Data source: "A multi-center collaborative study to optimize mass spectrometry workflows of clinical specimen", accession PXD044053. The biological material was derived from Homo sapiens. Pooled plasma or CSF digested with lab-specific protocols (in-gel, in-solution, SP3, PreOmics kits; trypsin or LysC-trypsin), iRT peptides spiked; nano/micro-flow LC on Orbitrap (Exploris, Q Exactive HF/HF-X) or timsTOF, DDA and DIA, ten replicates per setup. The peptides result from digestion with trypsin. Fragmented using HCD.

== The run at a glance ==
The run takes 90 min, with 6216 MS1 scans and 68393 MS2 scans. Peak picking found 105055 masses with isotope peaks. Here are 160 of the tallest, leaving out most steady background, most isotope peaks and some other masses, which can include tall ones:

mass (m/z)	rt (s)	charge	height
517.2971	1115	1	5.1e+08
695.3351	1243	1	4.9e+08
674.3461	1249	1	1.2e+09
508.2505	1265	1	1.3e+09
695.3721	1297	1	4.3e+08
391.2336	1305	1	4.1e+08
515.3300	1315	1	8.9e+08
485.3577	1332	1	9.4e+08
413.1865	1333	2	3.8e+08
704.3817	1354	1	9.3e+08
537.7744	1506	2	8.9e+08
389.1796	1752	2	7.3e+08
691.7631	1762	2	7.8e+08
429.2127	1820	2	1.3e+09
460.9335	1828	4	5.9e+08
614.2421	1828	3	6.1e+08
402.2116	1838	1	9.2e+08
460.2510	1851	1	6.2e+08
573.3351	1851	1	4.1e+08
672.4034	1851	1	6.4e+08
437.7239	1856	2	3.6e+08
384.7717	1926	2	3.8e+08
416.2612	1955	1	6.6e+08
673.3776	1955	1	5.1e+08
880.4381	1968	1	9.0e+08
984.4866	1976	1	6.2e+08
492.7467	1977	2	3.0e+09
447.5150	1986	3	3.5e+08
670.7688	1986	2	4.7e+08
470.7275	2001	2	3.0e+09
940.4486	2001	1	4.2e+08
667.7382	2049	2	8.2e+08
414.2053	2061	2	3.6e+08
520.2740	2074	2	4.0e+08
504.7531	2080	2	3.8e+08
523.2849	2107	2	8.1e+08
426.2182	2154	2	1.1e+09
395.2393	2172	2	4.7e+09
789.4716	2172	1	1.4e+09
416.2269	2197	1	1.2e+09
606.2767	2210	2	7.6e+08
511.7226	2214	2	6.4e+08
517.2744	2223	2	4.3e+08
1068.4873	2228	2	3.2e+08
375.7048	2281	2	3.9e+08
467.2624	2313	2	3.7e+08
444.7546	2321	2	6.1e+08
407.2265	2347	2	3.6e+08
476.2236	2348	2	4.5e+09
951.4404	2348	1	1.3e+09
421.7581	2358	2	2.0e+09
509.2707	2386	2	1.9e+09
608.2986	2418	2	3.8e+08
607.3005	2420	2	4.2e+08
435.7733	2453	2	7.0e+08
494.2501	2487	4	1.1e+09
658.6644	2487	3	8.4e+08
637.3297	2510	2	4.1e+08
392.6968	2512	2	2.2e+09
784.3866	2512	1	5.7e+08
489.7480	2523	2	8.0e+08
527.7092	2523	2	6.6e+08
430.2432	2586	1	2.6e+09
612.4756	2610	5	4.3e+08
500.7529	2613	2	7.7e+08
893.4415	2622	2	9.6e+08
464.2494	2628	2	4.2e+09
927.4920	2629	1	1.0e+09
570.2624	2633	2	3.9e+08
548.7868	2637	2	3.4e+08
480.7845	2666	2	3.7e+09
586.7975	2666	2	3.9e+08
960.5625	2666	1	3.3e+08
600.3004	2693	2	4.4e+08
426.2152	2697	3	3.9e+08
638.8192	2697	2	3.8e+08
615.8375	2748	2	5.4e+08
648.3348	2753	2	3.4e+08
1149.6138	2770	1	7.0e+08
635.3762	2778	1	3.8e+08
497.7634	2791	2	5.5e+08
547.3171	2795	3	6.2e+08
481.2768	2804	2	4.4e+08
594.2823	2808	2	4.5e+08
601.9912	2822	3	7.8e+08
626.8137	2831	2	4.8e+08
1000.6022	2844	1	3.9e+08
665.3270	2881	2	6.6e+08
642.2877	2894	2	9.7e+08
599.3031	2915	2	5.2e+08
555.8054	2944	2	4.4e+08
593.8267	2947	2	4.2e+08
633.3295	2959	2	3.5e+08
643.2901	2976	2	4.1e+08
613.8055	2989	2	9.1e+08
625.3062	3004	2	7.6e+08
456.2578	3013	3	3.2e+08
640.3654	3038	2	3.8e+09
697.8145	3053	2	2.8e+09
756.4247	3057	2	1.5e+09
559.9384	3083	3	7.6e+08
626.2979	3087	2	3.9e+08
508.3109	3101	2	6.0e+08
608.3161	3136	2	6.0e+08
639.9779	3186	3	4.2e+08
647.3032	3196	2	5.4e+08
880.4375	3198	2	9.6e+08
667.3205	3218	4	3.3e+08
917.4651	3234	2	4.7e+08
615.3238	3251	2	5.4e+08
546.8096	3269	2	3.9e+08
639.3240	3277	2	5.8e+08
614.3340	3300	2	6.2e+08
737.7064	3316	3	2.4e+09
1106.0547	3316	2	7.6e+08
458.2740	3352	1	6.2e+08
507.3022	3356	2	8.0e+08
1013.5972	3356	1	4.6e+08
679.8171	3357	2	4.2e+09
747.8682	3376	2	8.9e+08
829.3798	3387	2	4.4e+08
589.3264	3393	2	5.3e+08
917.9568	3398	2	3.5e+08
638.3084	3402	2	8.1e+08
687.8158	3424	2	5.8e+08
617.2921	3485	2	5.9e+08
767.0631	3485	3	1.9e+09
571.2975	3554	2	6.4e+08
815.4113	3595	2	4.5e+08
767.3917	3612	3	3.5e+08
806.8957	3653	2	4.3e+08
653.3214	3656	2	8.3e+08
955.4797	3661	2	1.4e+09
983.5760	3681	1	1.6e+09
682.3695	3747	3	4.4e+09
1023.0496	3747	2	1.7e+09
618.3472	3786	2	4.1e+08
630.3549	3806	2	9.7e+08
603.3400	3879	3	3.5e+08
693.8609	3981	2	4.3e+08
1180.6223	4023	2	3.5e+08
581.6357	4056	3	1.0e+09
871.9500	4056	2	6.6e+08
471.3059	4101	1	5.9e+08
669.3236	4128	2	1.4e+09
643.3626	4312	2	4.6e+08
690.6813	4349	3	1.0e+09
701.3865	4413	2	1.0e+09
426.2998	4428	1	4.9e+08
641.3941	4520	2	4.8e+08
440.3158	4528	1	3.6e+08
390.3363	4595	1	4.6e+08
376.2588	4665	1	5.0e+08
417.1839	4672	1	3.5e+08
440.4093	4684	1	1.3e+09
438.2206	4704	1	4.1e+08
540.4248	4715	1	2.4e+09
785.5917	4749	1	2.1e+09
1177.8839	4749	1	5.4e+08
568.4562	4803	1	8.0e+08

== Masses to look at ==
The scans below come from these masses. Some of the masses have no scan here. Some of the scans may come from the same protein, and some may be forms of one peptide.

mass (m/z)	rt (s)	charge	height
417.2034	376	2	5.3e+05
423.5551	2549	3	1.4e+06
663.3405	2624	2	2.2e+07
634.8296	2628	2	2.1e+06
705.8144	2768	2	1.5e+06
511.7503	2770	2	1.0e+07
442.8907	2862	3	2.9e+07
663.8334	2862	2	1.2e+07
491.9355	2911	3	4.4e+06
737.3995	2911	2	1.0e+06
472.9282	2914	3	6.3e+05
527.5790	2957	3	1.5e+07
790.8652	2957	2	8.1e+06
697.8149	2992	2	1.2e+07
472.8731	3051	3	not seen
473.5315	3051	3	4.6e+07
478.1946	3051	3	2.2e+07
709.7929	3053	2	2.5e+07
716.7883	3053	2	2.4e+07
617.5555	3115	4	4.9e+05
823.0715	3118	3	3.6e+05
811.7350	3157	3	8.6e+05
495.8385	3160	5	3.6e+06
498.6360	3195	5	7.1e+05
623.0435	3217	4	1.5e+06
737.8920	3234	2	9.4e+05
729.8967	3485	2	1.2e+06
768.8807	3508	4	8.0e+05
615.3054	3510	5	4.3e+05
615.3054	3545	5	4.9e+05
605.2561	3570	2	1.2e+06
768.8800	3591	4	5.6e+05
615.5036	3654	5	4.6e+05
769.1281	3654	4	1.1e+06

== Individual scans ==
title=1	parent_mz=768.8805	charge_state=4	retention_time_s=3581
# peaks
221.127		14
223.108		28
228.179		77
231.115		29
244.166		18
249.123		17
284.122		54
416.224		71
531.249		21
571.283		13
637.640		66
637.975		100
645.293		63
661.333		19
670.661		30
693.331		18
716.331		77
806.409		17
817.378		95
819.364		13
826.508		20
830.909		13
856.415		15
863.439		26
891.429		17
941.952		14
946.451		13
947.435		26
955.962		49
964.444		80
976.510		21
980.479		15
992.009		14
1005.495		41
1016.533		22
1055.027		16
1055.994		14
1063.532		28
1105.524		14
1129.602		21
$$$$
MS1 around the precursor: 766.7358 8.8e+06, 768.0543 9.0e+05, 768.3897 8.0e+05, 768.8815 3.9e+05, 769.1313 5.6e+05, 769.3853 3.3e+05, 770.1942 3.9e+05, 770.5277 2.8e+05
Top candidate: SYWK[+57.0215]ALGISPFHEHAEVVFTANDSGPR
Match confidence: 65%
Competing matches: anything else - 35%
From: Transthyretin (TTR, P02766), if the peptide is right
Peak identities: 416.224 y_4 | 531.249 y_5 | 645.293 y_6 | 716.331 y_7 | 817.378 y_8 | 964.444 y_9 | 1105.524 y_20^2 | 693.331 b_5 | 806.409 b_6 | 863.439 b_7 | 976.510 b_8 | 891.429 b_15^2 | 955.962 b_16^2 | 637.640 b_16^3 | 1005.495 b_17^2 | 670.661 b_17^3 | 1055.027 b_18^2 | 223.108 a_2 | 221.127 int(FT-CO) | 249.123 int(FT) | 637.975 b_16^3 iso1

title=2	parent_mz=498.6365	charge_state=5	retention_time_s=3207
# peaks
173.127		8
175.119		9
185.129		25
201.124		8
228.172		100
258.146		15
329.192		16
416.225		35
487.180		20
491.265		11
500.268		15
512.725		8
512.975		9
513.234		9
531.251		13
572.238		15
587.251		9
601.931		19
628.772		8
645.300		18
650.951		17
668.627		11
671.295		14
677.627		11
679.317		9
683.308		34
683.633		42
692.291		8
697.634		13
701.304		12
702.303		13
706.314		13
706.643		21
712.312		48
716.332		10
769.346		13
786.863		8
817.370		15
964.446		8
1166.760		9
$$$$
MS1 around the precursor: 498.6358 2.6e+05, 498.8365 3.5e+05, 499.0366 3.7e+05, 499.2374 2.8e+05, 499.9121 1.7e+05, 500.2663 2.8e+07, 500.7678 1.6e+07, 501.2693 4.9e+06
Top candidate: ALGISPFHEHAEVVFTANDSGPR + a calcium ion in place of two protons (+37.947 Da) (site open)
Match confidence: 90%
From: Transthyretin (TTR, P02766)
Peak identities: 175.119 y_1 | 329.192 y_3 | 416.225 y_4 | 531.251 y_5 | 645.300 y_6 | 716.332 y_7 | 817.370 y_8 | 964.446 y_9 | 769.346 y_14^2 | 513.234 y_14^3 | 601.931 y_16^3 | 650.951 y_17^3 | 683.308 y_18^3 | 712.312 y_19^3 | 185.129 b_2 | 692.291 y_13-NH3^2 | 173.127 int(IS-CO) | 201.124 int(IS) | 258.146 int(GIS)

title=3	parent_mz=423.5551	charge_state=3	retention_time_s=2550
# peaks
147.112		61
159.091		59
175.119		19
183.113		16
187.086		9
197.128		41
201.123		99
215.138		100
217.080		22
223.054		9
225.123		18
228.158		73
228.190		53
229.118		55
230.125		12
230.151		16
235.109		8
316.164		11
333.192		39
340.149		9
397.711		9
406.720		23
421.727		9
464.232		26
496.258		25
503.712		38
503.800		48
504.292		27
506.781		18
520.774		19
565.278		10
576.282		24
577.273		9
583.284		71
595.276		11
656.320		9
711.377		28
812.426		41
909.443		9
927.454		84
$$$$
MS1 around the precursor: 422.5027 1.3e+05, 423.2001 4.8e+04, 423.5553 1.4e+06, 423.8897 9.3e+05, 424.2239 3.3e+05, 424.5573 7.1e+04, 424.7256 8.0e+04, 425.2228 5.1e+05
Top candidate: VEIDTKSYWK
Match confidence: 80%
Competing matches: VELDTKSYWK - 20%
Mass alone cannot separate the I and L versions.
From: Transthyretin (TTR, P02766)
Peak identities, taking the likeliest candidate: 147.112 y_1 | 333.192 y_2 | 496.258 y_3 | 583.284 y_4 | 711.377 y_5 | 812.426 y_6 | 406.720 y_6^2 | 927.454 y_7 | 464.232 y_7^2 | 520.774 y_8^2 | 229.118 b_2 | 316.164 y_2-NH3 | 565.278 y_4-H2O | 397.711 y_6-H2O^2 | 909.443 y_7-H2O | 576.282 y_9-H2O^2 | 201.123 a_2 | 217.080 int(DT) | 230.151 int(TK) | 159.091 immonium W

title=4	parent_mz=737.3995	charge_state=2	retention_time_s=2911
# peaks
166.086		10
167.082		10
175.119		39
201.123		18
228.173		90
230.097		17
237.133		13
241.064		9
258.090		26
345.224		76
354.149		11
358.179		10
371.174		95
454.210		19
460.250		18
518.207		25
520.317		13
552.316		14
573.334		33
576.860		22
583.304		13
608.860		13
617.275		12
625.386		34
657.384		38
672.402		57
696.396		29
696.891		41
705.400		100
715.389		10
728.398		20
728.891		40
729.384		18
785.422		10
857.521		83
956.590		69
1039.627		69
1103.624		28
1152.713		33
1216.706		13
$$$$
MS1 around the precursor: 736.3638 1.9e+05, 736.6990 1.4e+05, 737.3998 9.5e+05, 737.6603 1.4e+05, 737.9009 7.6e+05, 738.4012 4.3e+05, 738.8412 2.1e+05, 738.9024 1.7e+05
Top candidate: C[+57.0215]PLM[+15.9949]VK[+57.0215]VLDAVR
Match confidence: 90%
From: Transthyretin (TTR, P02766)
Peak identities: 175.119 y_1 | 345.224 y_3 | 460.250 y_4 | 573.334 y_5 | 672.402 y_6 | 857.521 y_7 | 956.590 y_8 | 1103.624 y_9 | 552.316 y_9^2 | 1216.706 y_10 | 608.860 y_10^2 | 657.384 y_11^2 | 258.090 b_2 | 371.174 b_3 | 518.207 b_4 | 617.275 b_5 | 1039.627 y_9-CH4SO | 520.317 y_9-CH4SO^2 | 1152.713 y_10-CH4SO | 576.860 y_10-CH4SO^2 | 625.386 y_11-CH4SO^2 | 454.210 b_4-CH4SO | 230.097 a_2 | 705.400 prec-CH4SO^2 | 728.398 prec-H2O^2 | 728.891 prec-NH3^2 | 358.179 int(PLM[+15.9949])

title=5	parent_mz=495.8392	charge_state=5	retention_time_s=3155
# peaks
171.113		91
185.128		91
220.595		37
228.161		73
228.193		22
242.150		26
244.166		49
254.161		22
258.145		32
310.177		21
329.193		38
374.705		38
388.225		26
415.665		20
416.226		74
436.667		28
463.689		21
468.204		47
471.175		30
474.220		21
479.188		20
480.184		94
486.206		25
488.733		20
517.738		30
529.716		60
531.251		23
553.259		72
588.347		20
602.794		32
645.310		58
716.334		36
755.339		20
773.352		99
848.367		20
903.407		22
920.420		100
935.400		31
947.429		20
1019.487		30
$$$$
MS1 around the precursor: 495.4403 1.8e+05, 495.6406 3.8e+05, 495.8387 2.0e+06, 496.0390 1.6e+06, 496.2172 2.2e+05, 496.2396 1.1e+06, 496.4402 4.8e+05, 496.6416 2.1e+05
Top candidate: ALGISPFHEHAEVVFTANDSGPR plus an aluminium ion in place of three protons (+23.958 Da), site not determined
Match confidence: 40%
Competing matches: anything else - 60%
From: Transthyretin (TTR, P02766), if the peptide is right
Peak identities: 329.193 y_3 | 416.226 y_4 | 531.251 y_5 | 716.334 y_7 | 185.128 b_2 | 242.150 b_3 | 488.733 b_9^2 | 254.161 y_2-H2O | 947.429 y_9-NH3 | 474.220 y_9-NH3^2 | 258.145 int(GIS)

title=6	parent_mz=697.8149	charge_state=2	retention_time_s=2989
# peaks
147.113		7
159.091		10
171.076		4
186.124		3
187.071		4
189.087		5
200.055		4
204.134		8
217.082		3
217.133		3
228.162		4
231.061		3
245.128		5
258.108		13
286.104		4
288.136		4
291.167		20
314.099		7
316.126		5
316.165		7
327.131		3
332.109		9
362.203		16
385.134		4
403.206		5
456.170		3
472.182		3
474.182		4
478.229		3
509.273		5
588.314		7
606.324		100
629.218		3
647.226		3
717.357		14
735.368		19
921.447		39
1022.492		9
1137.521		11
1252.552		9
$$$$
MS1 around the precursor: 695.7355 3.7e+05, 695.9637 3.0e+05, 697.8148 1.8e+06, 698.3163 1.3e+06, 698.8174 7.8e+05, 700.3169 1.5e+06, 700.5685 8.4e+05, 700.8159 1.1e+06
Top candidate: AADDTWEPFASGK
Match confidence: 99%
From: Transthyretin (TTR, P02766)
Peak identities: 147.113 y_1 | 204.134 y_2 | 291.167 y_3 | 362.203 y_4 | 509.273 y_5 | 606.324 y_6 | 735.368 y_7 | 921.447 y_8 | 1022.492 y_9 | 1137.521 y_10 | 1252.552 y_11 | 258.108 b_3 | 474.182 b_5 | 186.124 y_2-H2O | 588.314 y_6-H2O | 717.357 y_7-H2O | 456.170 b_5-H2O | 187.071 int(AD) | 189.087 int(DT-CO) | 217.082 int(DT) | 217.133 int(PF-CO) | 231.061 int(DD) | 245.128 int(PF) | 288.136 int(TW) | 314.099 int(DDT-H2O) | 316.126 int(WE) | 316.165 int(PFA) | 332.109 int(DDT) | 159.091 immonium W

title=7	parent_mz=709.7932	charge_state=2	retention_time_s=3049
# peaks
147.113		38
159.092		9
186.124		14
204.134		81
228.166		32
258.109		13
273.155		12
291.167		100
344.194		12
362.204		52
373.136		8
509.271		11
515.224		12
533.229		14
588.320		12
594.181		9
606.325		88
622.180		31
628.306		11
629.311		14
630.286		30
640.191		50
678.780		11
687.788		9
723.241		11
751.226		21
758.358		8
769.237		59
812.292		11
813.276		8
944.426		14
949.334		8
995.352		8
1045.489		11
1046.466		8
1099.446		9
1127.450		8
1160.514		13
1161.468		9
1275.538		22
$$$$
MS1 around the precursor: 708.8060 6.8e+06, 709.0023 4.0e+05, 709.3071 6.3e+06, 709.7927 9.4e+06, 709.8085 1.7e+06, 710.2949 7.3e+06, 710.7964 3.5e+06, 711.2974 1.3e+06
Compared with scan 6, this peptide measures about 23.96 Da heavier. Recurring here: scan 6's b_3, y_1, y_2, y_3, y_4, y_5 and y_6.
Top candidate: AADDTWEPFASGK with an aluminium ion in place of three protons (+23.958 Da) (unlocalised)
Match confidence: 90%
From: Transthyretin (TTR, P02766)
Peak identities: 147.113 y_1 | 204.134 y_2 | 291.167 y_3 | 362.204 y_4 | 509.271 y_5 | 606.325 y_6 | 258.109 b_3 | 373.136 b_4 | 186.124 y_2-H2O | 273.155 y_3-H2O | 344.194 y_4-H2O | 588.320 y_6-H2O | 159.092 immonium W

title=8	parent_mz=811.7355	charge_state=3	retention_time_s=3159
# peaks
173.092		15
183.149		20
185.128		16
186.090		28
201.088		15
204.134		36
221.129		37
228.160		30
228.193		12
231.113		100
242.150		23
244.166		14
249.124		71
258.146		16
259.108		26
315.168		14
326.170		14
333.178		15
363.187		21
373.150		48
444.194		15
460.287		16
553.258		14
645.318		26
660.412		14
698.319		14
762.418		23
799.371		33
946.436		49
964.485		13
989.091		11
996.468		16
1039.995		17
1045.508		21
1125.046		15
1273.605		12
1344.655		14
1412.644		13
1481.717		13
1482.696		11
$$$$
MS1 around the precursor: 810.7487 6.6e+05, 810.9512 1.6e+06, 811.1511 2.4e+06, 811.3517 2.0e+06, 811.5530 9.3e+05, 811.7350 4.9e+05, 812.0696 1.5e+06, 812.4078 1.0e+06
Top candidate: ALGISPFHEHAEVVFTAND[-18.0106]SGPR
Match confidence: 55%
Competing matches: ALGISPFHEHAEVVFTANDS[-18.0106]GPR - 25%; anything else - 20%
Same sequence; the site is what is uncertain.
From: Transthyretin (TTR, P02766), if the peptide is right
Peak identities, taking the likeliest candidate: 698.319 y_7 | 799.371 y_8 | 946.436 y_9 | 1045.508 y_10 | 1273.605 y_12 | 1344.655 y_13 | 1481.717 y_14 | 996.468 y_18^2 | 1039.995 y_19^2 | 1125.046 y_21^2 | 185.128 b_2 | 242.150 b_3 | 645.318 b_12^2 | 258.146 int(GIS)

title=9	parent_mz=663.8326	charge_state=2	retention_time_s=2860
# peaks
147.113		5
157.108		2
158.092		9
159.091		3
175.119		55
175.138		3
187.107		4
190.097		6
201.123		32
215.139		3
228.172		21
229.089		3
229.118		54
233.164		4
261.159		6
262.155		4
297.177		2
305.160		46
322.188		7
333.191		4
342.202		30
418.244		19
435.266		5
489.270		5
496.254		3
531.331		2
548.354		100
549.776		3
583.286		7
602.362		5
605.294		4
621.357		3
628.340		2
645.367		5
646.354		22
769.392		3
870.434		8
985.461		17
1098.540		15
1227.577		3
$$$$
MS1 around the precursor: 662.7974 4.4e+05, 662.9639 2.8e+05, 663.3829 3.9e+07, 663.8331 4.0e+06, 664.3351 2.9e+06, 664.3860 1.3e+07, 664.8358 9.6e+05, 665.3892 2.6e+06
Top candidate: VEIDTK[+58.0055]SYWK
Match confidence: 35%
Competing matches: VELDTK[+58.0055]SYWK - 35%; anything else - 30%
Mass alone cannot separate the I and L versions.
From: Transthyretin (TTR, P02766), if the peptide is right
Peak identities, taking the likeliest candidate: 147.113 y_1 | 333.191 y_2 | 496.254 y_3 | 583.286 y_4 | 769.392 y_5 | 870.434 y_6 | 985.461 y_7 | 1098.540 y_8 | 549.776 y_8^2 | 1227.577 y_9 | 229.118 b_2 | 342.202 b_3 | 605.294 y_9-H2O^2 | 201.123 a_2 | 159.091 immonium W

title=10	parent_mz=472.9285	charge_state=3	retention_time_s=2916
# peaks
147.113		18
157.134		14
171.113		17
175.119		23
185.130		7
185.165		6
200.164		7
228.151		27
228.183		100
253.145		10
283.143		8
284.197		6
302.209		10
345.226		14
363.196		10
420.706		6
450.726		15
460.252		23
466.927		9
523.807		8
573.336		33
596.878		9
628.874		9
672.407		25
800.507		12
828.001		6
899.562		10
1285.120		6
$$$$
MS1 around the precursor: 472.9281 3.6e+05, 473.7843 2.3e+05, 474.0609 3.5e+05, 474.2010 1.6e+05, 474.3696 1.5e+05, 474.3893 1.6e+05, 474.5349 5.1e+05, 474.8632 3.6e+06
Compared with scan 4, the neutral mass is about 57.02 Da lighter. Shared peaks include scan 4's y_1, y_3, y_4, y_5 and y_6. Shifted by that mass, divided by the ion's charge: that scan's y_7 to 800.507, y_8 to 899.562, y_9^2 to 523.807, y_11^2 to 628.874.
Top candidate: C[+57.0215]PLM[+15.9949]VKVLDAVR
Match confidence: 99%
From: Transthyretin (TTR, P02766)
Peak identities: 175.119 y_1 | 345.226 y_3 | 460.252 y_4 | 573.336 y_5 | 672.407 y_6 | 800.507 y_7 | 899.562 y_8 | 523.807 y_9^2 | 628.874 y_11^2 | 596.878 y_11-CH4SO^2 | 466.927 prec-H2O^3

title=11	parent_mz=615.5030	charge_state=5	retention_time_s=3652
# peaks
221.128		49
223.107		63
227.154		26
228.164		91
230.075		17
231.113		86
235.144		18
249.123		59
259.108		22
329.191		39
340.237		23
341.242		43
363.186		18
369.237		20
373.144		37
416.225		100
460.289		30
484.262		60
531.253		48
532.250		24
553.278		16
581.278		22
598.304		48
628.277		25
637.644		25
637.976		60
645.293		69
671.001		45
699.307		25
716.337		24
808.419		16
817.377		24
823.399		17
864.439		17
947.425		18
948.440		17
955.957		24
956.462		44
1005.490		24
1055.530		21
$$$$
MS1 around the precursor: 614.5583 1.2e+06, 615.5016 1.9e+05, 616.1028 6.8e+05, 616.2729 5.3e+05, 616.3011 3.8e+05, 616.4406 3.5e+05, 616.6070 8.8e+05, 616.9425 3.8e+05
Top candidate: SYWK[+58.0055]ALGISPFHEHAEVVFTANDSGPR
Match confidence: 35%
Competing matches: anything else - 65%
From: Transthyretin (TTR, P02766), if the peptide is right
Peak identities: 329.191 y_3 | 416.225 y_4 | 531.253 y_5 | 645.293 y_6 | 716.337 y_7 | 817.377 y_8 | 1005.490 y_18^2 | 864.439 b_7 | 956.462 b_16^2 | 637.976 b_16^3 | 671.001 b_17^3 | 1055.530 b_18^2 | 628.277 y_6-NH3 | 699.307 y_7-NH3 | 947.425 y_9-NH3 | 948.440 y_17-NH3^2 | 223.107 a_2 | 221.128 int(FT-CO) | 231.113 int(FT-H2O) | 249.123 int(FT)

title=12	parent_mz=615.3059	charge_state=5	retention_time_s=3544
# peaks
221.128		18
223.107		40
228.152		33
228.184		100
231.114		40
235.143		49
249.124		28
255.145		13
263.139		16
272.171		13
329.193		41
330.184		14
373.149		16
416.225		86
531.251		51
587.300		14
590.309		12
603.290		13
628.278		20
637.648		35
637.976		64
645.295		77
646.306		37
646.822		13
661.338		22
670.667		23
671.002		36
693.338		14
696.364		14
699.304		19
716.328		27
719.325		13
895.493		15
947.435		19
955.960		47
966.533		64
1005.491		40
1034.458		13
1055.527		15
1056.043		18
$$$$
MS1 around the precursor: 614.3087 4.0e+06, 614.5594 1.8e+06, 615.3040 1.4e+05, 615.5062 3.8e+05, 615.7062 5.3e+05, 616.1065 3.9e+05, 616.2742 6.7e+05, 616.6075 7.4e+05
Top candidate: [+57.0215]-SYWKALGISPFHEHAEVVFTANDSGPR
Match confidence: 25%
Competing matches: SYWK[+57.0215]ALGISPFHEHAEVVFTANDSGPR - 10%; anything else - 65%
Same sequence; the site is what is uncertain.
From: Transthyretin (TTR, P02766), if the peptide is right
Peak identities, taking the likeliest candidate: 272.171 y_2 | 329.193 y_3 | 416.225 y_4 | 531.251 y_5 | 645.295 y_6 | 716.328 y_7 | 693.338 b_5 | 955.960 b_16^2 | 637.648 b_16^3 | 1005.491 b_17^2 | 670.667 b_17^3 | 255.145 y_2-NH3 | 699.304 y_7-NH3 | 221.128 int(FT-CO) | 231.114 int(FT-H2O) | 249.124 int(FT) | 719.325 int(PFHEHA) | 671.002 b_17^3 iso1

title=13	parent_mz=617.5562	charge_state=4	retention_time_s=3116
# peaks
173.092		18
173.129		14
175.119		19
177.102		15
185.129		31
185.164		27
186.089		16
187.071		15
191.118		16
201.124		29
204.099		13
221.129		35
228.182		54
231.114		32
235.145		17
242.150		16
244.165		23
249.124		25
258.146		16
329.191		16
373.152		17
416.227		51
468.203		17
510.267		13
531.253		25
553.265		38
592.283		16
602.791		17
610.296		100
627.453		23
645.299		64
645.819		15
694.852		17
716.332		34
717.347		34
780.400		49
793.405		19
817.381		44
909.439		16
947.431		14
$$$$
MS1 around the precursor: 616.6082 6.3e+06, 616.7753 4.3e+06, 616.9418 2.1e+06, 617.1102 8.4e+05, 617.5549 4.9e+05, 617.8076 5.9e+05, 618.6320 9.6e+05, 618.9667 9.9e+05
Top candidate: ALGISP[+15.9949]FHEHAEVVFTANDSGPR
Match confidence: 20%
Competing matches: ALGISPFH[+15.9949]EHAEVVFTANDSGPR - 5%; ALGISPFHEH[+15.9949]AEVVFTANDSGPR - 5%; anything else - 70%
Same sequence; the site is what is uncertain.
From: Transthyretin (TTR, P02766), if the peptide is right
Peak identities, taking the likeliest candidate: 175.119 y_1 | 329.191 y_3 | 416.227 y_4 | 531.253 y_5 | 645.299 y_6 | 716.332 y_7 | 817.381 y_8 | 185.129 b_2 | 242.150 b_3 | 947.431 y_9-NH3 | 258.146 int(GIS)

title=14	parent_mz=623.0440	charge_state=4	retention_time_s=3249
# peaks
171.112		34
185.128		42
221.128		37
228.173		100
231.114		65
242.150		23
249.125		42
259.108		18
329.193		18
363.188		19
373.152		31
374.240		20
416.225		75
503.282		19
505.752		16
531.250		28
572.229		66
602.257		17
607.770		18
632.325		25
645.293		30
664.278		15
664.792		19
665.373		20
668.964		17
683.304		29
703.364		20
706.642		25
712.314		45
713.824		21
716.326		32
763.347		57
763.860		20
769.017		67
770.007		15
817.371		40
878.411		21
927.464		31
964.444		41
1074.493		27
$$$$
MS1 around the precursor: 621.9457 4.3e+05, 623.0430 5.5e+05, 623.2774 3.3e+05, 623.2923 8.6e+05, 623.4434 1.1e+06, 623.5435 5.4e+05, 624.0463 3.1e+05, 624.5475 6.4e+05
The same neutral mass as scan 2, in a different charge state. A modification may sit on another residue here, which would move the fragments between the two sites. The peaks in common include scan 2's y_4, y_5, y_6, y_7, y_8, y_9, y_18^3 and y_19^3.
Top candidate: ALGISPFHEHAEVVFTANDSGPR and a calcium ion in place of two protons (+37.947 Da), position not fixed by the fragments
Match confidence: 90%
From: Transthyretin (TTR, P02766)
Peak identities: 329.193 y_3 | 416.225 y_4 | 531.250 y_5 | 645.293 y_6 | 716.326 y_7 | 817.371 y_8 | 964.444 y_9 | 683.304 y_18^3 | 712.314 y_19^3 | 769.017 y_21^3 | 185.128 b_2 | 242.150 b_3 | 664.278 b_12^2 | 713.824 b_13^2 | 763.347 b_14^2 | 878.411 b_16-H2O^2 | 171.112 int(LG) | 221.128 int(FT-CO) | 231.114 int(FT-H2O) | 249.125 int(FT)

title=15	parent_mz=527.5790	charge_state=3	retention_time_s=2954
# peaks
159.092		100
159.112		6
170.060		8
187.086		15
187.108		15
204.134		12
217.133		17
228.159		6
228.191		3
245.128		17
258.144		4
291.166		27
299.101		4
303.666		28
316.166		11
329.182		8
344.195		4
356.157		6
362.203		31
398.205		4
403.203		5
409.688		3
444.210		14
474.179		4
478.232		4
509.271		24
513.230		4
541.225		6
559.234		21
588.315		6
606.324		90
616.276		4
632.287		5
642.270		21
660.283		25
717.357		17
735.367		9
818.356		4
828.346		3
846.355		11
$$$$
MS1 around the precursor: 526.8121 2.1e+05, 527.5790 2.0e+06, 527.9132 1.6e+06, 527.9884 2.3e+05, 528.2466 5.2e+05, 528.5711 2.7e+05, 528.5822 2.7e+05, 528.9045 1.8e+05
Compared with scan 6, this peptide measures about 186.10 Da heavier. The peaks in common include that scan's y_2, y_3, y_4, y_5, y_6 and y_7. Shifted by that mass: that scan's b_3 to 444.210 (b_4 here), b_5 to 660.283 (b_6 here).
Top candidate: K[+58.0055]AADDTWEPFASGK
Match confidence: 75%
Competing matches: anything else - 25%
From: Transthyretin (TTR, P02766), if the peptide is right
Peak identities: 204.134 y_2 | 291.166 y_3 | 362.203 y_4 | 509.271 y_5 | 606.324 y_6 | 303.666 y_6^2 | 735.367 y_7 | 258.144 b_2 | 329.182 b_3 | 444.210 b_4 | 559.234 b_5 | 660.283 b_6 | 846.355 b_7 | 187.108 y_2-NH3 | 344.195 y_4-H2O | 588.315 y_6-H2O | 717.357 y_7-H2O | 541.225 b_5-H2O | 642.270 b_6-H2O | 828.346 b_7-H2O | 159.112 a_1 | 632.287 a_6 | 217.133 int(PF-CO) | 245.128 int(PF) | 316.166 int(PFA) | 159.092 immonium W

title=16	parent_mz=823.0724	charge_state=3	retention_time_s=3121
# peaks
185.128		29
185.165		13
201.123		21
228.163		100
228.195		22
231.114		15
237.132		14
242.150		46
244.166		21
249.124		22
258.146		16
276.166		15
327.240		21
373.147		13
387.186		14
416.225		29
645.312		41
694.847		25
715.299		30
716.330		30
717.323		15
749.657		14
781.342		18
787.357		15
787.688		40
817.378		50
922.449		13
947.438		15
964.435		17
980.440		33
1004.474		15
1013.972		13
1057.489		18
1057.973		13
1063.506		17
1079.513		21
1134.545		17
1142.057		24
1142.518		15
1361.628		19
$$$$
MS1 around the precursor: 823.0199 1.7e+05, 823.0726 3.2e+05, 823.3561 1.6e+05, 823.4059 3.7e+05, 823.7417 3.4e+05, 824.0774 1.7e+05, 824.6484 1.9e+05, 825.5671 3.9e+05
Top candidate: unassigned

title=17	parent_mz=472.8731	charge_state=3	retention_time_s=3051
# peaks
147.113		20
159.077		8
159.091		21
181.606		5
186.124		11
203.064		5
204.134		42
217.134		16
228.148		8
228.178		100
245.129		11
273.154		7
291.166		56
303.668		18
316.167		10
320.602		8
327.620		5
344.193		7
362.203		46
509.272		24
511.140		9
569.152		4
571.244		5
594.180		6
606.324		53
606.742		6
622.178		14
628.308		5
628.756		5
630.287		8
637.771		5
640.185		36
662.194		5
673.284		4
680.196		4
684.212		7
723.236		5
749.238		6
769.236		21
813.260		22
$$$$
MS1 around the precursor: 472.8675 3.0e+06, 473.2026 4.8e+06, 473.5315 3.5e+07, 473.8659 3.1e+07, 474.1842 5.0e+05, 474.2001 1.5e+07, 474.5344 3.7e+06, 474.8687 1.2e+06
Against scan 6, this peptide measures about 21.98 Da heavier. Recurring here: that scan's y_1, y_2, y_3, y_4, y_5 and y_6.
Top candidate: AADDTWEPFASGK with a sodium ion in place of a proton (+21.982 Da); the site is not settled
Match confidence: 90%
From: Transthyretin (TTR, P02766)
Peak identities: 147.113 y_1 | 204.134 y_2 | 291.166 y_3 | 362.203 y_4 | 181.606 y_4^2 | 509.272 y_5 | 606.324 y_6 | 303.668 y_6^2 | 637.771 y_11^2 | 673.284 y_12^2 | 186.124 y_2-H2O | 273.154 y_3-H2O | 344.193 y_4-H2O | 571.244 y_10-H2O^2 | 159.077 int(AS) | 217.134 int(PF-CO) | 245.129 int(PF) | 316.167 int(PFA) | 159.091 immonium W

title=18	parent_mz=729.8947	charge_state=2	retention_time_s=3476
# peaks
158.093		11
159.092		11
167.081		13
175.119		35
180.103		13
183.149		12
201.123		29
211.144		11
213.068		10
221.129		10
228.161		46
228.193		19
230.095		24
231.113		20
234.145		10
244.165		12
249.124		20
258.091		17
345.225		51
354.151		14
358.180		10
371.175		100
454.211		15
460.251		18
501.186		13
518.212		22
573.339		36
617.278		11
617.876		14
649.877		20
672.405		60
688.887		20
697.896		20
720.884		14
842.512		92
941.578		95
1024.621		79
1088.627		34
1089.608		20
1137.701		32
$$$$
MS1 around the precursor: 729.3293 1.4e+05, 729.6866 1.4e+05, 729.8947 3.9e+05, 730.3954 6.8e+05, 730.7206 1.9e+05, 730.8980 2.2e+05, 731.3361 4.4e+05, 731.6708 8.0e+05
Against scan 4, the neutral mass is about 15.01 Da lighter. The peaks in common include scan 4's b_3, b_4, b_5, y_1, y_3, y_4, y_5 and y_6. Shifted by that mass, divided by the ion's charge: scan 4's y_7 to 842.512, y_8 to 941.578, y_9 to 1088.627, y_11^2 to 649.877.
Top candidate: C[+57.0215]PLM[+15.9949]VK[+42.0106]VLDAVR
Match confidence: 90%
From: Transthyretin (TTR, P02766)
Peak identities: 175.119 y_1 | 345.225 y_3 | 460.251 y_4 | 573.339 y_5 | 672.405 y_6 | 842.512 y_7 | 941.578 y_8 | 1088.627 y_9 | 649.877 y_11^2 | 258.091 b_2 | 371.175 b_3 | 518.212 b_4 | 617.278 b_5 | 158.093 y_1-NH3 | 1024.621 y_9-CH4SO | 1137.701 y_10-CH4SO | 617.876 y_11-CH4SO^2 | 454.211 b_4-CH4SO | 230.095 a_2 | 697.896 prec-CH4SO^2 | 720.884 prec-H2O^2 | 183.149 int(PL-CO) | 211.144 int(PL) | 358.180 int(PLM[+15.9949])

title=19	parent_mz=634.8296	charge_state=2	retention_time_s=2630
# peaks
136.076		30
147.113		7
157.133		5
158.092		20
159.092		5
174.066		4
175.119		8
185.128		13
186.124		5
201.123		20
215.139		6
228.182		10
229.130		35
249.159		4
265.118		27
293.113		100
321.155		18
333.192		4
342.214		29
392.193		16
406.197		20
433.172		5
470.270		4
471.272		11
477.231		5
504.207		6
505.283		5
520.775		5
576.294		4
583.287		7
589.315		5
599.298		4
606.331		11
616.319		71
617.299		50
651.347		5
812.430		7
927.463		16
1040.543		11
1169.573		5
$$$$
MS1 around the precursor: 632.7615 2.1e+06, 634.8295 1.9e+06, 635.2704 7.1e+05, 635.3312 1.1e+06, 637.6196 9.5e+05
Top candidate: VEIDTKSYWK
Match confidence: 80%
Competing matches: VELDTKSYWK - 20%
Mass alone cannot separate the I and L versions.
From: Transthyretin (TTR, P02766)
Peak identities, taking the likeliest candidate: 147.113 y_1 | 333.192 y_2 | 583.287 y_4 | 812.430 y_6 | 927.463 y_7 | 1040.543 y_8 | 520.775 y_8^2 | 576.294 y_9-H2O^2 | 201.123 a_2 | 136.076 immonium Y | 159.092 immonium W

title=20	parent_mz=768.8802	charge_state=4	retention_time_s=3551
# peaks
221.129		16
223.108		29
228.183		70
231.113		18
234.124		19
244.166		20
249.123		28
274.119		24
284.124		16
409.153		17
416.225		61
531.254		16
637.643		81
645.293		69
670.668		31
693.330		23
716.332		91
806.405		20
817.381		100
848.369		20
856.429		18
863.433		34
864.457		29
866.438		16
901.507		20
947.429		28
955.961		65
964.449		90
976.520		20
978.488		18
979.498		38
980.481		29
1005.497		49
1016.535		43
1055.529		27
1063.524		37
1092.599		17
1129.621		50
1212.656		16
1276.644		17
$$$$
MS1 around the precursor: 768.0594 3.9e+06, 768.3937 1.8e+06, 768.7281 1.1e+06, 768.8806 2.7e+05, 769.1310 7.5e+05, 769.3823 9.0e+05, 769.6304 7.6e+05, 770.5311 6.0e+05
Top candidate: SYWK[+57.0215]ALGISPFHEHAEVVFTANDSGPR
Match confidence: 35%
Competing matches: anything else - 65%
From: Transthyretin (TTR, P02766), if the peptide is right
Peak identities: 416.225 y_4 | 531.254 y_5 | 645.293 y_6 | 716.332 y_7 | 817.381 y_8 | 964.449 y_9 | 1063.524 y_10 | 693.330 b_5 | 863.433 b_7 | 976.520 b_8 | 955.961 b_16^2 | 637.643 b_16^3 | 1005.497 b_17^2 | 670.668 b_17^3 | 947.429 y_9-NH3 | 223.108 a_2 | 221.129 int(FT-CO) | 231.113 int(FT-H2O) | 249.123 int(FT)

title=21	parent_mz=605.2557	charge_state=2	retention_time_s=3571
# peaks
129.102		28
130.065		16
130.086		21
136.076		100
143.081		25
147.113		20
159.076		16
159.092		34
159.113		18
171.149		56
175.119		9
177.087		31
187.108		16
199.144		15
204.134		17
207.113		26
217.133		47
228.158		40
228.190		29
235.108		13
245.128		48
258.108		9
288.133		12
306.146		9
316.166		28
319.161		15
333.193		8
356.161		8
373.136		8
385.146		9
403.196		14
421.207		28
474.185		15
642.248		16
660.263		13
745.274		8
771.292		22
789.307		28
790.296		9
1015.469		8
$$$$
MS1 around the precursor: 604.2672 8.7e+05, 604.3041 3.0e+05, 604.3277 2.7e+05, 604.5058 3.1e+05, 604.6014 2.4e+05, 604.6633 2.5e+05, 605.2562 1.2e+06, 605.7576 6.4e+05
Against scan 6, this peptide measures about 185.12 Da lighter. Shared peaks include scan 6's b_3 and b_5. Moved by the same mass: that scan's y_4 to 177.087 (y_2 here), y_6 to 421.207 (y_4 here).
Top candidate: AADDTWEPFAS
Match confidence: 99%
From: Transthyretin (TTR, P02766)
Peak identities: 177.087 y_2 | 421.207 y_4 | 143.081 b_2 | 258.108 b_3 | 373.136 b_4 | 474.185 b_5 | 660.263 b_6 | 789.307 b_7 | 159.076 y_2-H2O | 306.146 y_3-H2O | 403.196 y_4-H2O | 642.248 b_6-H2O | 771.292 b_7-H2O | 316.166 int(PFA) | 159.092 immonium W

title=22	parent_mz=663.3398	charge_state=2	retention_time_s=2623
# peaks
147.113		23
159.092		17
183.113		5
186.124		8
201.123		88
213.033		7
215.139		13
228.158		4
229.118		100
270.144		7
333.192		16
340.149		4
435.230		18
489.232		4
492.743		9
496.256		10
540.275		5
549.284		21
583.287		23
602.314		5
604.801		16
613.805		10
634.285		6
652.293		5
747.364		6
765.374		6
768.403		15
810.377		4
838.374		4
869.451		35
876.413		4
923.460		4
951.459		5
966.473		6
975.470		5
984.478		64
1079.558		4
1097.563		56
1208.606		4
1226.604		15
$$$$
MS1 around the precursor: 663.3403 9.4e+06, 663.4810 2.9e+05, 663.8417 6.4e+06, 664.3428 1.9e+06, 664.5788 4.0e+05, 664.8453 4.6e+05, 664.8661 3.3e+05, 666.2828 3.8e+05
Top candidate: VEIDTK[+57.0215]SYWK
Match confidence: 45%
Competing matches: VELDTK[+57.0215]SYWK - 45%
Mass alone cannot separate the I and L versions.
From: Transthyretin (TTR, P02766)
Peak identities, taking the likeliest candidate: 147.113 y_1 | 333.192 y_2 | 496.256 y_3 | 583.287 y_4 | 768.403 y_5 | 869.451 y_6 | 435.230 y_6^2 | 984.478 y_7 | 492.743 y_7^2 | 1097.563 y_8 | 549.284 y_8^2 | 1226.604 y_9 | 613.805 y_9^2 | 229.118 b_2 | 966.473 y_7-H2O | 1079.558 y_8-H2O | 604.801 y_9-H2O^2 | 975.470 b_8-H2O | 201.123 a_2 | 489.232 int(DTK[+57.0215]S) | 159.092 immonium W

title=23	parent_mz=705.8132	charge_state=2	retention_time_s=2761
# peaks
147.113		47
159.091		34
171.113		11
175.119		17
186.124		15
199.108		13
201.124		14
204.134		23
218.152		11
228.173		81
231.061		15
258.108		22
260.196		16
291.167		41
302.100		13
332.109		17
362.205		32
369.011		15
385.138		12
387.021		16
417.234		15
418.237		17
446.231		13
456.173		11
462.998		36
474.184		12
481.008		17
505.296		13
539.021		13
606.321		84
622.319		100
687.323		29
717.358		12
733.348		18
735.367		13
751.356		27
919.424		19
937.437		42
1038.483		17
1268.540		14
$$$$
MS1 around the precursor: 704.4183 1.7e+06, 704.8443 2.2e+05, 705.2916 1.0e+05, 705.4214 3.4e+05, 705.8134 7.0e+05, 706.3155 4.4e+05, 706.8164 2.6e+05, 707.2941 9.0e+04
Relative to scan 6, the neutral mass is about 16.00 Da heavier. Recurring here: that scan's b_3, b_5, y_1, y_2, y_3, y_4, y_6 and y_7. Shifted by that mass: scan 6's y_8 to 937.437, y_9 to 1038.483, y_11 to 1268.540.
Top candidate: AADDTW[+15.9949]EPFASGK
Match confidence: 60%
Competing matches: AADDTWEP[+15.9949]FASGK - 15%; anything else - 25%
Same sequence; the site is what is uncertain.
From: Transthyretin (TTR, P02766), if the peptide is right
Peak identities, taking the likeliest candidate: 147.113 y_1 | 204.134 y_2 | 291.167 y_3 | 362.205 y_4 | 606.321 y_6 | 735.367 y_7 | 937.437 y_8 | 1038.483 y_9 | 1268.540 y_11 | 258.108 b_3 | 474.184 b_5 | 186.124 y_2-H2O | 717.358 y_7-H2O | 919.424 y_8-H2O | 456.173 b_5-H2O | 231.061 int(DD) | 302.100 int(ADD) | 332.109 int(DDT) | 159.091 immonium W

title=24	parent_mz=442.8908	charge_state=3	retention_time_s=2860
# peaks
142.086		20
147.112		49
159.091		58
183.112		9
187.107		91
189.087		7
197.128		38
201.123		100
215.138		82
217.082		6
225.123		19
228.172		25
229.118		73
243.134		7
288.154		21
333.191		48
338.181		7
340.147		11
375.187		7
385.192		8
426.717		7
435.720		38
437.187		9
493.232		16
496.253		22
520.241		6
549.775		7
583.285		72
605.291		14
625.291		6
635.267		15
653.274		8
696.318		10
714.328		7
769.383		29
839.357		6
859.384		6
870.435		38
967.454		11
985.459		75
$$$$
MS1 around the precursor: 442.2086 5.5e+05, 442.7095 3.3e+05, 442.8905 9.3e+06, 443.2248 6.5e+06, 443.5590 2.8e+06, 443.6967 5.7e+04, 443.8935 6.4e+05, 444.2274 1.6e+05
Top candidate: VEIDTK[+58.0055]SYWK
Match confidence: 35%
Competing matches: VELDTK[+58.0055]SYWK - 35%; anything else - 30%
Mass alone cannot separate the I and L versions.
From: Transthyretin (TTR, P02766), if the peptide is right
Peak identities, taking the likeliest candidate: 147.112 y_1 | 333.191 y_2 | 496.253 y_3 | 583.285 y_4 | 769.383 y_5 | 385.192 y_5^2 | 870.435 y_6 | 435.720 y_6^2 | 985.459 y_7 | 493.232 y_7^2 | 549.775 y_8^2 | 229.118 b_2 | 426.717 y_6-H2O^2 | 967.454 y_7-H2O | 605.291 y_9-H2O^2 | 201.123 a_2 | 189.087 int(DT-CO) | 215.138 int(EI-CO) | 217.082 int(DT) | 225.123 int(EI-H2O) | 243.134 int(EI) | 288.154 int(TK[+58.0055]) | 375.187 int(TK[+58.0055]S) | 159.091 immonium W

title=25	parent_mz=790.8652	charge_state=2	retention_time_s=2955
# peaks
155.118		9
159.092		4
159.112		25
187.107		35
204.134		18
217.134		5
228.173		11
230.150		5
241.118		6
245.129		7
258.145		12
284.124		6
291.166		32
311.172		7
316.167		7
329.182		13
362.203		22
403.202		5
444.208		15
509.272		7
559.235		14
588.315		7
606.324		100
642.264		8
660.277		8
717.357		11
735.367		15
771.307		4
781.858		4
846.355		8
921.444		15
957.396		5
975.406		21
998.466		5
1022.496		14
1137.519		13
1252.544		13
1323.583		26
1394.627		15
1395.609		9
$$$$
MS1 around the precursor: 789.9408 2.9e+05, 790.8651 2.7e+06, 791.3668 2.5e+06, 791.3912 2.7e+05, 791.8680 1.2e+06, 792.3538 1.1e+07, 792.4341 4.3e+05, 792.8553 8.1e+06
Compared with scan 6, the neutral mass is about 186.10 Da heavier. Shared peaks include scan 6's y_4, y_5, y_6, y_7, y_8, y_9, y_10 and y_11. Moved by the same mass: that scan's b_3 to 444.208 (b_4 here), b_5 to 660.277 (b_6 here).
Top candidate: K[+58.0055]AADDTWEPFASGK
Match confidence: 70%
Competing matches: [+58.0055]-KAADDTWEPFASGK - 5%; anything else - 25%
Same sequence; the site is what is uncertain.
From: Transthyretin (TTR, P02766), if the peptide is right
Peak identities, taking the likeliest candidate: 204.134 y_2 | 291.166 y_3 | 362.203 y_4 | 509.272 y_5 | 606.324 y_6 | 735.367 y_7 | 921.444 y_8 | 1022.496 y_9 | 1137.519 y_10 | 1252.544 y_11 | 1323.583 y_12 | 1394.627 y_13 | 258.145 b_2 | 329.182 b_3 | 444.208 b_4 | 559.235 b_5 | 660.277 b_6 | 846.355 b_7 | 975.406 b_8 | 187.107 y_2-NH3 | 588.315 y_6-H2O | 717.357 y_7-H2O | 241.118 b_2-NH3 | 311.172 b_3-H2O | 957.396 b_8-H2O | 159.112 a_1 | 230.150 a_2 | 781.858 prec-H2O^2 | 217.134 int(PF-CO) | 245.129 int(PF) | 316.167 int(PFA) | 159.092 immonium W

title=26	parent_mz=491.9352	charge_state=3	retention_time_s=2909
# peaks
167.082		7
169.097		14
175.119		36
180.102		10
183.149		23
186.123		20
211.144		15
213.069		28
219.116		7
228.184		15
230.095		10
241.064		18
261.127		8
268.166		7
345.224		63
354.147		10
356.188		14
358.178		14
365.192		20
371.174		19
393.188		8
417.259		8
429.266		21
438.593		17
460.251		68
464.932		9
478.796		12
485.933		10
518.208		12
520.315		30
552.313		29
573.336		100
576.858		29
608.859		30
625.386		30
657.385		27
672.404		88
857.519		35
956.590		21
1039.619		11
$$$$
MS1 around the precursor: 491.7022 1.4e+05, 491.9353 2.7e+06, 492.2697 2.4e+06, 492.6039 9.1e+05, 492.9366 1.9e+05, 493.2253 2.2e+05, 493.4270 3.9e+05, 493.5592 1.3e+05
Same neutral mass as scan 4, in a different charge state and at about the same time. Shared peaks include that scan's y_4, y_5, y_6, y_7, y_8, y_9^2, y_10^2 and y_11^2.
Top candidate: C[+57.0215]PLM[+15.9949]VK[+57.0215]VLDAVR
Match confidence: 90%
From: Transthyretin (TTR, P02766)
Peak identities: 175.119 y_1 | 345.224 y_3 | 460.251 y_4 | 573.336 y_5 | 672.404 y_6 | 857.519 y_7 | 429.266 y_7^2 | 956.590 y_8 | 478.796 y_8^2 | 552.313 y_9^2 | 608.859 y_10^2 | 657.385 y_11^2 | 438.593 y_11^3 | 371.174 b_3 | 518.208 b_4 | 1039.619 y_9-CH4SO | 520.315 y_9-CH4SO^2 | 576.858 y_10-CH4SO^2 | 625.386 y_11-CH4SO^2 | 393.188 b_6-NH3^2 | 230.095 a_2 | 485.933 prec-H2O^3 | 183.149 int(PL-CO) | 211.144 int(PL) | 261.127 int(LM[+15.9949]) | 358.178 int(PLM[+15.9949])

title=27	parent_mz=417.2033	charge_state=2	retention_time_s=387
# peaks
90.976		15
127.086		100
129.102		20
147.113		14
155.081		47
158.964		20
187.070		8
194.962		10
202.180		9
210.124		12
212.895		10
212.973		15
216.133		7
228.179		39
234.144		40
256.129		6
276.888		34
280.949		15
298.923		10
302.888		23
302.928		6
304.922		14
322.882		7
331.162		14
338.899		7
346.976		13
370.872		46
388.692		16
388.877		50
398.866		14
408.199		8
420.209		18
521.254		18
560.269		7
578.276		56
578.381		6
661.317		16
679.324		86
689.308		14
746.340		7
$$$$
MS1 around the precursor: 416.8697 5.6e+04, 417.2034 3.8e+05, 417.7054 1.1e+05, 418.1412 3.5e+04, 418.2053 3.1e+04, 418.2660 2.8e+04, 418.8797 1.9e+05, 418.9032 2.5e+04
Top candidate: GPTGTGESK
Match confidence: 99%
From: Transthyretin (TTR, P02766)
Peak identities: 147.113 y_1 | 234.144 y_2 | 420.209 y_4 | 521.254 y_5 | 578.276 y_6 | 679.324 y_7 | 388.692 y_8^2 | 155.081 b_2 | 256.129 b_3 | 129.102 y_1-H2O | 216.133 y_2-H2O | 560.269 y_6-H2O | 661.317 y_7-H2O | 331.162 y_7-H2O^2 | 127.086 a_2 | 408.199 prec-H2O^2 | 187.070 int(GE)

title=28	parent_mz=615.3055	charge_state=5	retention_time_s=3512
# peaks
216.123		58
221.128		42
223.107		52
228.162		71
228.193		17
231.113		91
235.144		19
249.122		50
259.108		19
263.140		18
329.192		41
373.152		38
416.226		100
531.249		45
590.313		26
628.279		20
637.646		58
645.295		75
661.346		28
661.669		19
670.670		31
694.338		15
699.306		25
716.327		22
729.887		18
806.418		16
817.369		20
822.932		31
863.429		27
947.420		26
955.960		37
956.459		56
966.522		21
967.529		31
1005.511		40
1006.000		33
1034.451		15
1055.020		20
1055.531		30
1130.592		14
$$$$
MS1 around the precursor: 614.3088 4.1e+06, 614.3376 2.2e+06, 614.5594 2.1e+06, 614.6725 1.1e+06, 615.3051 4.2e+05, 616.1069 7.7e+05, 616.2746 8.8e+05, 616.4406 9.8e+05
Top candidate: SYWK[+57.0215]ALGISPFHEHAEVVFTANDSGPR
Match confidence: 25%
Competing matches: [+57.0215]-SYWKALGISPFHEHAEVVFTANDSGPR - 5%; anything else - 70%
Same sequence; the site is what is uncertain.
From: Transthyretin (TTR, P02766), if the peptide is right
Peak identities, taking the likeliest candidate: 329.192 y_3 | 416.226 y_4 | 531.249 y_5 | 645.295 y_6 | 716.327 y_7 | 817.369 y_8 | 806.418 b_6 | 863.429 b_7 | 955.960 b_16^2 | 637.646 b_16^3 | 1005.511 b_17^2 | 670.670 b_17^3 | 1055.020 b_18^2 | 628.279 y_6-NH3 | 699.306 y_7-NH3 | 947.420 y_9-NH3 | 223.107 a_2 | 221.128 int(FT-CO) | 231.113 int(FT-H2O) | 249.122 int(FT) | 956.459 b_16^2 iso1 | 1055.531 b_18^2 iso1

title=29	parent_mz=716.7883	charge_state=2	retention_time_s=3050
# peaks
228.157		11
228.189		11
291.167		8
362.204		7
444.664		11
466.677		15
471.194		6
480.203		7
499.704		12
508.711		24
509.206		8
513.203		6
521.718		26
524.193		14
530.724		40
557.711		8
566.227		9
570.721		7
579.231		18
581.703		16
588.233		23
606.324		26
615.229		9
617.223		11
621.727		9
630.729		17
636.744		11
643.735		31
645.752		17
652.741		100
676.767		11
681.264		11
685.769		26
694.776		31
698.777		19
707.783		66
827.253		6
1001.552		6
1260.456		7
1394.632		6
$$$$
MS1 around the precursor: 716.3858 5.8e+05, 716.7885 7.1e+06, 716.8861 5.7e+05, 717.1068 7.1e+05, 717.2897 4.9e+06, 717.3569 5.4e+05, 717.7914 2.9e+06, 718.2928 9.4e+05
Compared with scan 6, the neutral mass is about 37.95 Da heavier. Recurring here: scan 6's y_3, y_4 and y_6.
Top candidate: AADDTWEPFASGK, carrying a calcium ion in place of two protons (+37.947 Da) at an undetermined site
Match confidence: 90%
From: Transthyretin (TTR, P02766)
Peak identities: 291.167 y_3 | 362.204 y_4 | 606.324 y_6 | 480.203 y_8^2 | 530.724 y_9^2 | 588.233 y_10^2 | 645.752 y_11^2 | 681.264 y_12^2 | 827.253 b_7 | 471.194 y_8-H2O^2 | 521.718 y_9-H2O^2 | 579.231 y_10-H2O^2 | 636.744 y_11-H2O^2 | 707.783 prec-H2O^2

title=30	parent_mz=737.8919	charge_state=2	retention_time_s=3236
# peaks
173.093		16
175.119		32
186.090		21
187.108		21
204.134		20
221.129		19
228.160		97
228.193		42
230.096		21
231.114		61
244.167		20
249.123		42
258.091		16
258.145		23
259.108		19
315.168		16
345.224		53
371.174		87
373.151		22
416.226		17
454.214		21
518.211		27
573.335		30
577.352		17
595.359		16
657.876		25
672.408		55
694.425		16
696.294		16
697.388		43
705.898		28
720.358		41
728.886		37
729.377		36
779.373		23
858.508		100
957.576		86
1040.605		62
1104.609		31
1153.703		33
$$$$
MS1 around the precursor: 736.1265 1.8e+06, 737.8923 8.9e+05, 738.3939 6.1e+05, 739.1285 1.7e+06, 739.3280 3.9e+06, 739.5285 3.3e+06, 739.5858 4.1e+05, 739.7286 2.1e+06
Against scan 4, this peptide measures about 0.98 Da heavier. Shared peaks include that scan's b_2, b_3, b_4, y_1, y_3, y_5 and y_6. Moved by the same mass, divided by the ion's charge: scan 4's y_7 to 858.508, y_8 to 957.576, y_9 to 1104.609, y_11^2 to 657.876.
Top candidate: C[+57.0215]PLM[+15.9949]VK[+58.0055]VLDAVR
Match confidence: 75%
Competing matches: anything else - 25%
From: Transthyretin (TTR, P02766), if the peptide is right
Peak identities: 175.119 y_1 | 345.224 y_3 | 573.335 y_5 | 672.408 y_6 | 858.508 y_7 | 957.576 y_8 | 1104.609 y_9 | 657.876 y_11^2 | 258.091 b_2 | 371.174 b_3 | 518.211 b_4 | 1040.605 y_9-CH4SO | 1153.703 y_10-CH4SO | 454.214 b_4-CH4SO | 230.096 a_2 | 705.898 prec-CH4SO^2 | 728.886 prec-H2O^2 | 729.377 prec-NH3^2

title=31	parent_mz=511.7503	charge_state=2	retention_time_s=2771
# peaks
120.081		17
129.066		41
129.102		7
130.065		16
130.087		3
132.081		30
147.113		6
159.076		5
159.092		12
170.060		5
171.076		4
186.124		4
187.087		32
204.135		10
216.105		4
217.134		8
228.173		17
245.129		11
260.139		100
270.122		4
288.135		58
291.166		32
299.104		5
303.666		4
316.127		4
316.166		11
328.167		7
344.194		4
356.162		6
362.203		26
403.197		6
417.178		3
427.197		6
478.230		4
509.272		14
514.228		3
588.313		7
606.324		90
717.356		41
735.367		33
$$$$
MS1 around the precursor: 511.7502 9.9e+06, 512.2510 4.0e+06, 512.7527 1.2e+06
Against scan 6, the neutral mass is about 372.13 Da lighter. Recurring here: scan 6's y_1, y_2, y_3, y_4, y_5, y_6 and y_7.
Top candidate: TWEPFASGK
Match confidence: 99%
From: Transthyretin (TTR, P02766)
Peak identities: 147.113 y_1 | 204.135 y_2 | 291.166 y_3 | 362.203 y_4 | 509.272 y_5 | 606.324 y_6 | 303.666 y_6^2 | 735.367 y_7 | 288.135 b_2 | 417.178 b_3 | 514.228 b_4 | 129.102 y_1-H2O | 130.087 y_1-NH3 | 186.124 y_2-H2O | 344.194 y_4-H2O | 588.313 y_6-H2O | 717.356 y_7-H2O | 270.122 b_2-H2O | 260.139 a_2 | 159.076 int(AS) | 217.134 int(PF-CO) | 245.129 int(PF) | 316.127 int(WE) | 316.166 int(PFA) | 403.197 int(PFAS) | 120.081 immonium F | 159.092 immonium W

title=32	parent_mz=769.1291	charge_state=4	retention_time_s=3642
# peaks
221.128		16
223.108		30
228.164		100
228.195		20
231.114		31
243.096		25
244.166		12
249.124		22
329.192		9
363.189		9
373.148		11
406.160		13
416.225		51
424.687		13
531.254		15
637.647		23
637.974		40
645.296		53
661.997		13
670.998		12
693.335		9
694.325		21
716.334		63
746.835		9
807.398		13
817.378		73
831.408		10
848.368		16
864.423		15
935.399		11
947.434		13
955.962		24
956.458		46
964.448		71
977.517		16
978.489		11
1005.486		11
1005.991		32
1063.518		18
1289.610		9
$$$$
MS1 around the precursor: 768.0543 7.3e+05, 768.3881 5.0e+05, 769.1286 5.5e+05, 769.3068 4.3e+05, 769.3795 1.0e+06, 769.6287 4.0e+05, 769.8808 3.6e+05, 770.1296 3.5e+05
Against scan 14, this peptide measures about 584.34 Da heavier. Shared peaks include that scan's y_3, y_4, y_5, y_6, y_7, y_8 and y_9. Shifted by that mass, divided by the ion's charge: scan 14's b_12^2 to 956.458 (b_16^2 here), b_13^2 to 1005.991 (b_17^2 here).
Top candidate: SYWK[+58.0055]ALGISPFHEHAEVVFTANDSGPR
Match confidence: 70%
Competing matches: anything else - 30%
From: Transthyretin (TTR, P02766), if the peptide is right
Peak identities: 329.192 y_3 | 416.225 y_4 | 531.254 y_5 | 645.296 y_6 | 716.334 y_7 | 817.378 y_8 | 964.448 y_9 | 1063.518 y_10 | 1005.486 y_18^2 | 694.325 b_5 | 807.398 b_6 | 864.423 b_7 | 977.517 b_8 | 956.458 b_16^2 | 637.974 b_16^3 | 1005.991 b_17^2 | 670.998 b_17^3 | 947.434 y_9-NH3 | 223.108 a_2 | 221.128 int(FT-CO) | 231.114 int(FT-H2O) | 249.124 int(FT)

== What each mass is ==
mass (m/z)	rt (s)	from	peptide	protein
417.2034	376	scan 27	GPTGTGESK	TTR
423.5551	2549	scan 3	VEIDTKSYWK (I or L uncertain)	TTR
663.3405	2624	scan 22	VEIDTK[+57.0215]SYWK (I or L uncertain)	TTR
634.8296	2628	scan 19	VEIDTKSYWK (I or L uncertain)	TTR
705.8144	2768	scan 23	AADDTW[+15.9949]EPFASGK (uncertain)	TTR, if the peptide is right
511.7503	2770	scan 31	TWEPFASGK	TTR
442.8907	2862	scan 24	VEIDTK[+58.0055]SYWK (only a guess)	TTR, if the peptide is right
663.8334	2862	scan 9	VEIDTK[+58.0055]SYWK (only a guess)	TTR, if the peptide is right
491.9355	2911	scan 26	C[+57.0215]PLM[+15.9949]VK[+57.0215]VLDAVR	TTR
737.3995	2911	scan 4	C[+57.0215]PLM[+15.9949]VK[+57.0215]VLDAVR	TTR
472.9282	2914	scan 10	C[+57.0215]PLM[+15.9949]VKVLDAVR	TTR
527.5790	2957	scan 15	K[+58.0055]AADDTWEPFASGK (uncertain)	TTR, if the peptide is right
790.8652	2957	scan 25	K[+58.0055]AADDTWEPFASGK (uncertain)	TTR, if the peptide is right
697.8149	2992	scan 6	AADDTWEPFASGK	TTR
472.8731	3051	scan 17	AADDTWEPFASGK + a sodium ion in place of a proton (+21.982 Da) (site open)	TTR
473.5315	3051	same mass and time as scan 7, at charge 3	AADDTWEPFASGK with an aluminium ion in place of three protons (+23.958 Da); the site is not settled	TTR
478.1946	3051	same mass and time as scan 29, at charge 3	AADDTWEPFASGK plus a calcium ion in place of two protons (+37.947 Da), site not determined	TTR
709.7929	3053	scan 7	AADDTWEPFASGK + an aluminium ion in place of three protons (+23.958 Da) (site open)	TTR
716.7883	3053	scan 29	AADDTWEPFASGK + a calcium ion in place of two protons (+37.947 Da) (site open)	TTR
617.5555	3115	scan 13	ALGISP[+15.9949]FHEHAEVVFTANDSGPR (only a guess)	TTR, if the peptide is right
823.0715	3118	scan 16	unassigned	-
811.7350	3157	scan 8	ALGISPFHEHAEVVFTAND[-18.0106]SGPR (uncertain)	TTR, if the peptide is right
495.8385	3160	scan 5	ALGISPFHEHAEVVFTANDSGPR + an aluminium ion in place of three protons (+23.958 Da) (site open) (only a guess)	TTR, if the peptide is right
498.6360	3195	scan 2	ALGISPFHEHAEVVFTANDSGPR and a calcium ion in place of two protons (+37.947 Da), position not fixed by the fragments	TTR
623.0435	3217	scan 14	ALGISPFHEHAEVVFTANDSGPR and a calcium ion in place of two protons (+37.947 Da), position not fixed by the fragments	TTR
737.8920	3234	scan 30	C[+57.0215]PLM[+15.9949]VK[+58.0055]VLDAVR (uncertain)	TTR, if the peptide is right
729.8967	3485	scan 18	C[+57.0215]PLM[+15.9949]VK[+42.0106]VLDAVR	TTR
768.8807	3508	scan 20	SYWK[+57.0215]ALGISPFHEHAEVVFTANDSGPR (only a guess)	TTR, if the peptide is right
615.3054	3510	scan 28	SYWK[+57.0215]ALGISPFHEHAEVVFTANDSGPR (only a guess)	TTR, if the peptide is right
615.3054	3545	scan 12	[+57.0215]-SYWKALGISPFHEHAEVVFTANDSGPR (only a guess)	TTR, if the peptide is right
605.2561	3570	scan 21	AADDTWEPFAS	TTR
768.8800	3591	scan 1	SYWK[+57.0215]ALGISPFHEHAEVVFTANDSGPR (uncertain)	TTR, if the peptide is right
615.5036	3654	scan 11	SYWK[+58.0055]ALGISPFHEHAEVVFTANDSGPR (only a guess)	TTR, if the peptide is right
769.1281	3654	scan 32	SYWK[+58.0055]ALGISPFHEHAEVVFTANDSGPR (uncertain)	TTR, if the peptide is right

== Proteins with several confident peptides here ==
- Scans 2, 3, 4, 6, 7, 10, 14, 17, 18, 19, 21, 22, 26, 27, 29 and 31: 7 peptides of Transthyretin (TTR, P02766). These scans cover residues 21-41, 56-68 and 91-123 of its 147 residues. Scans 1, 5, 8, 9, 11, 12, 13, 15, 20, 23, 24, 25, 28, 30 and 32 may belong here too.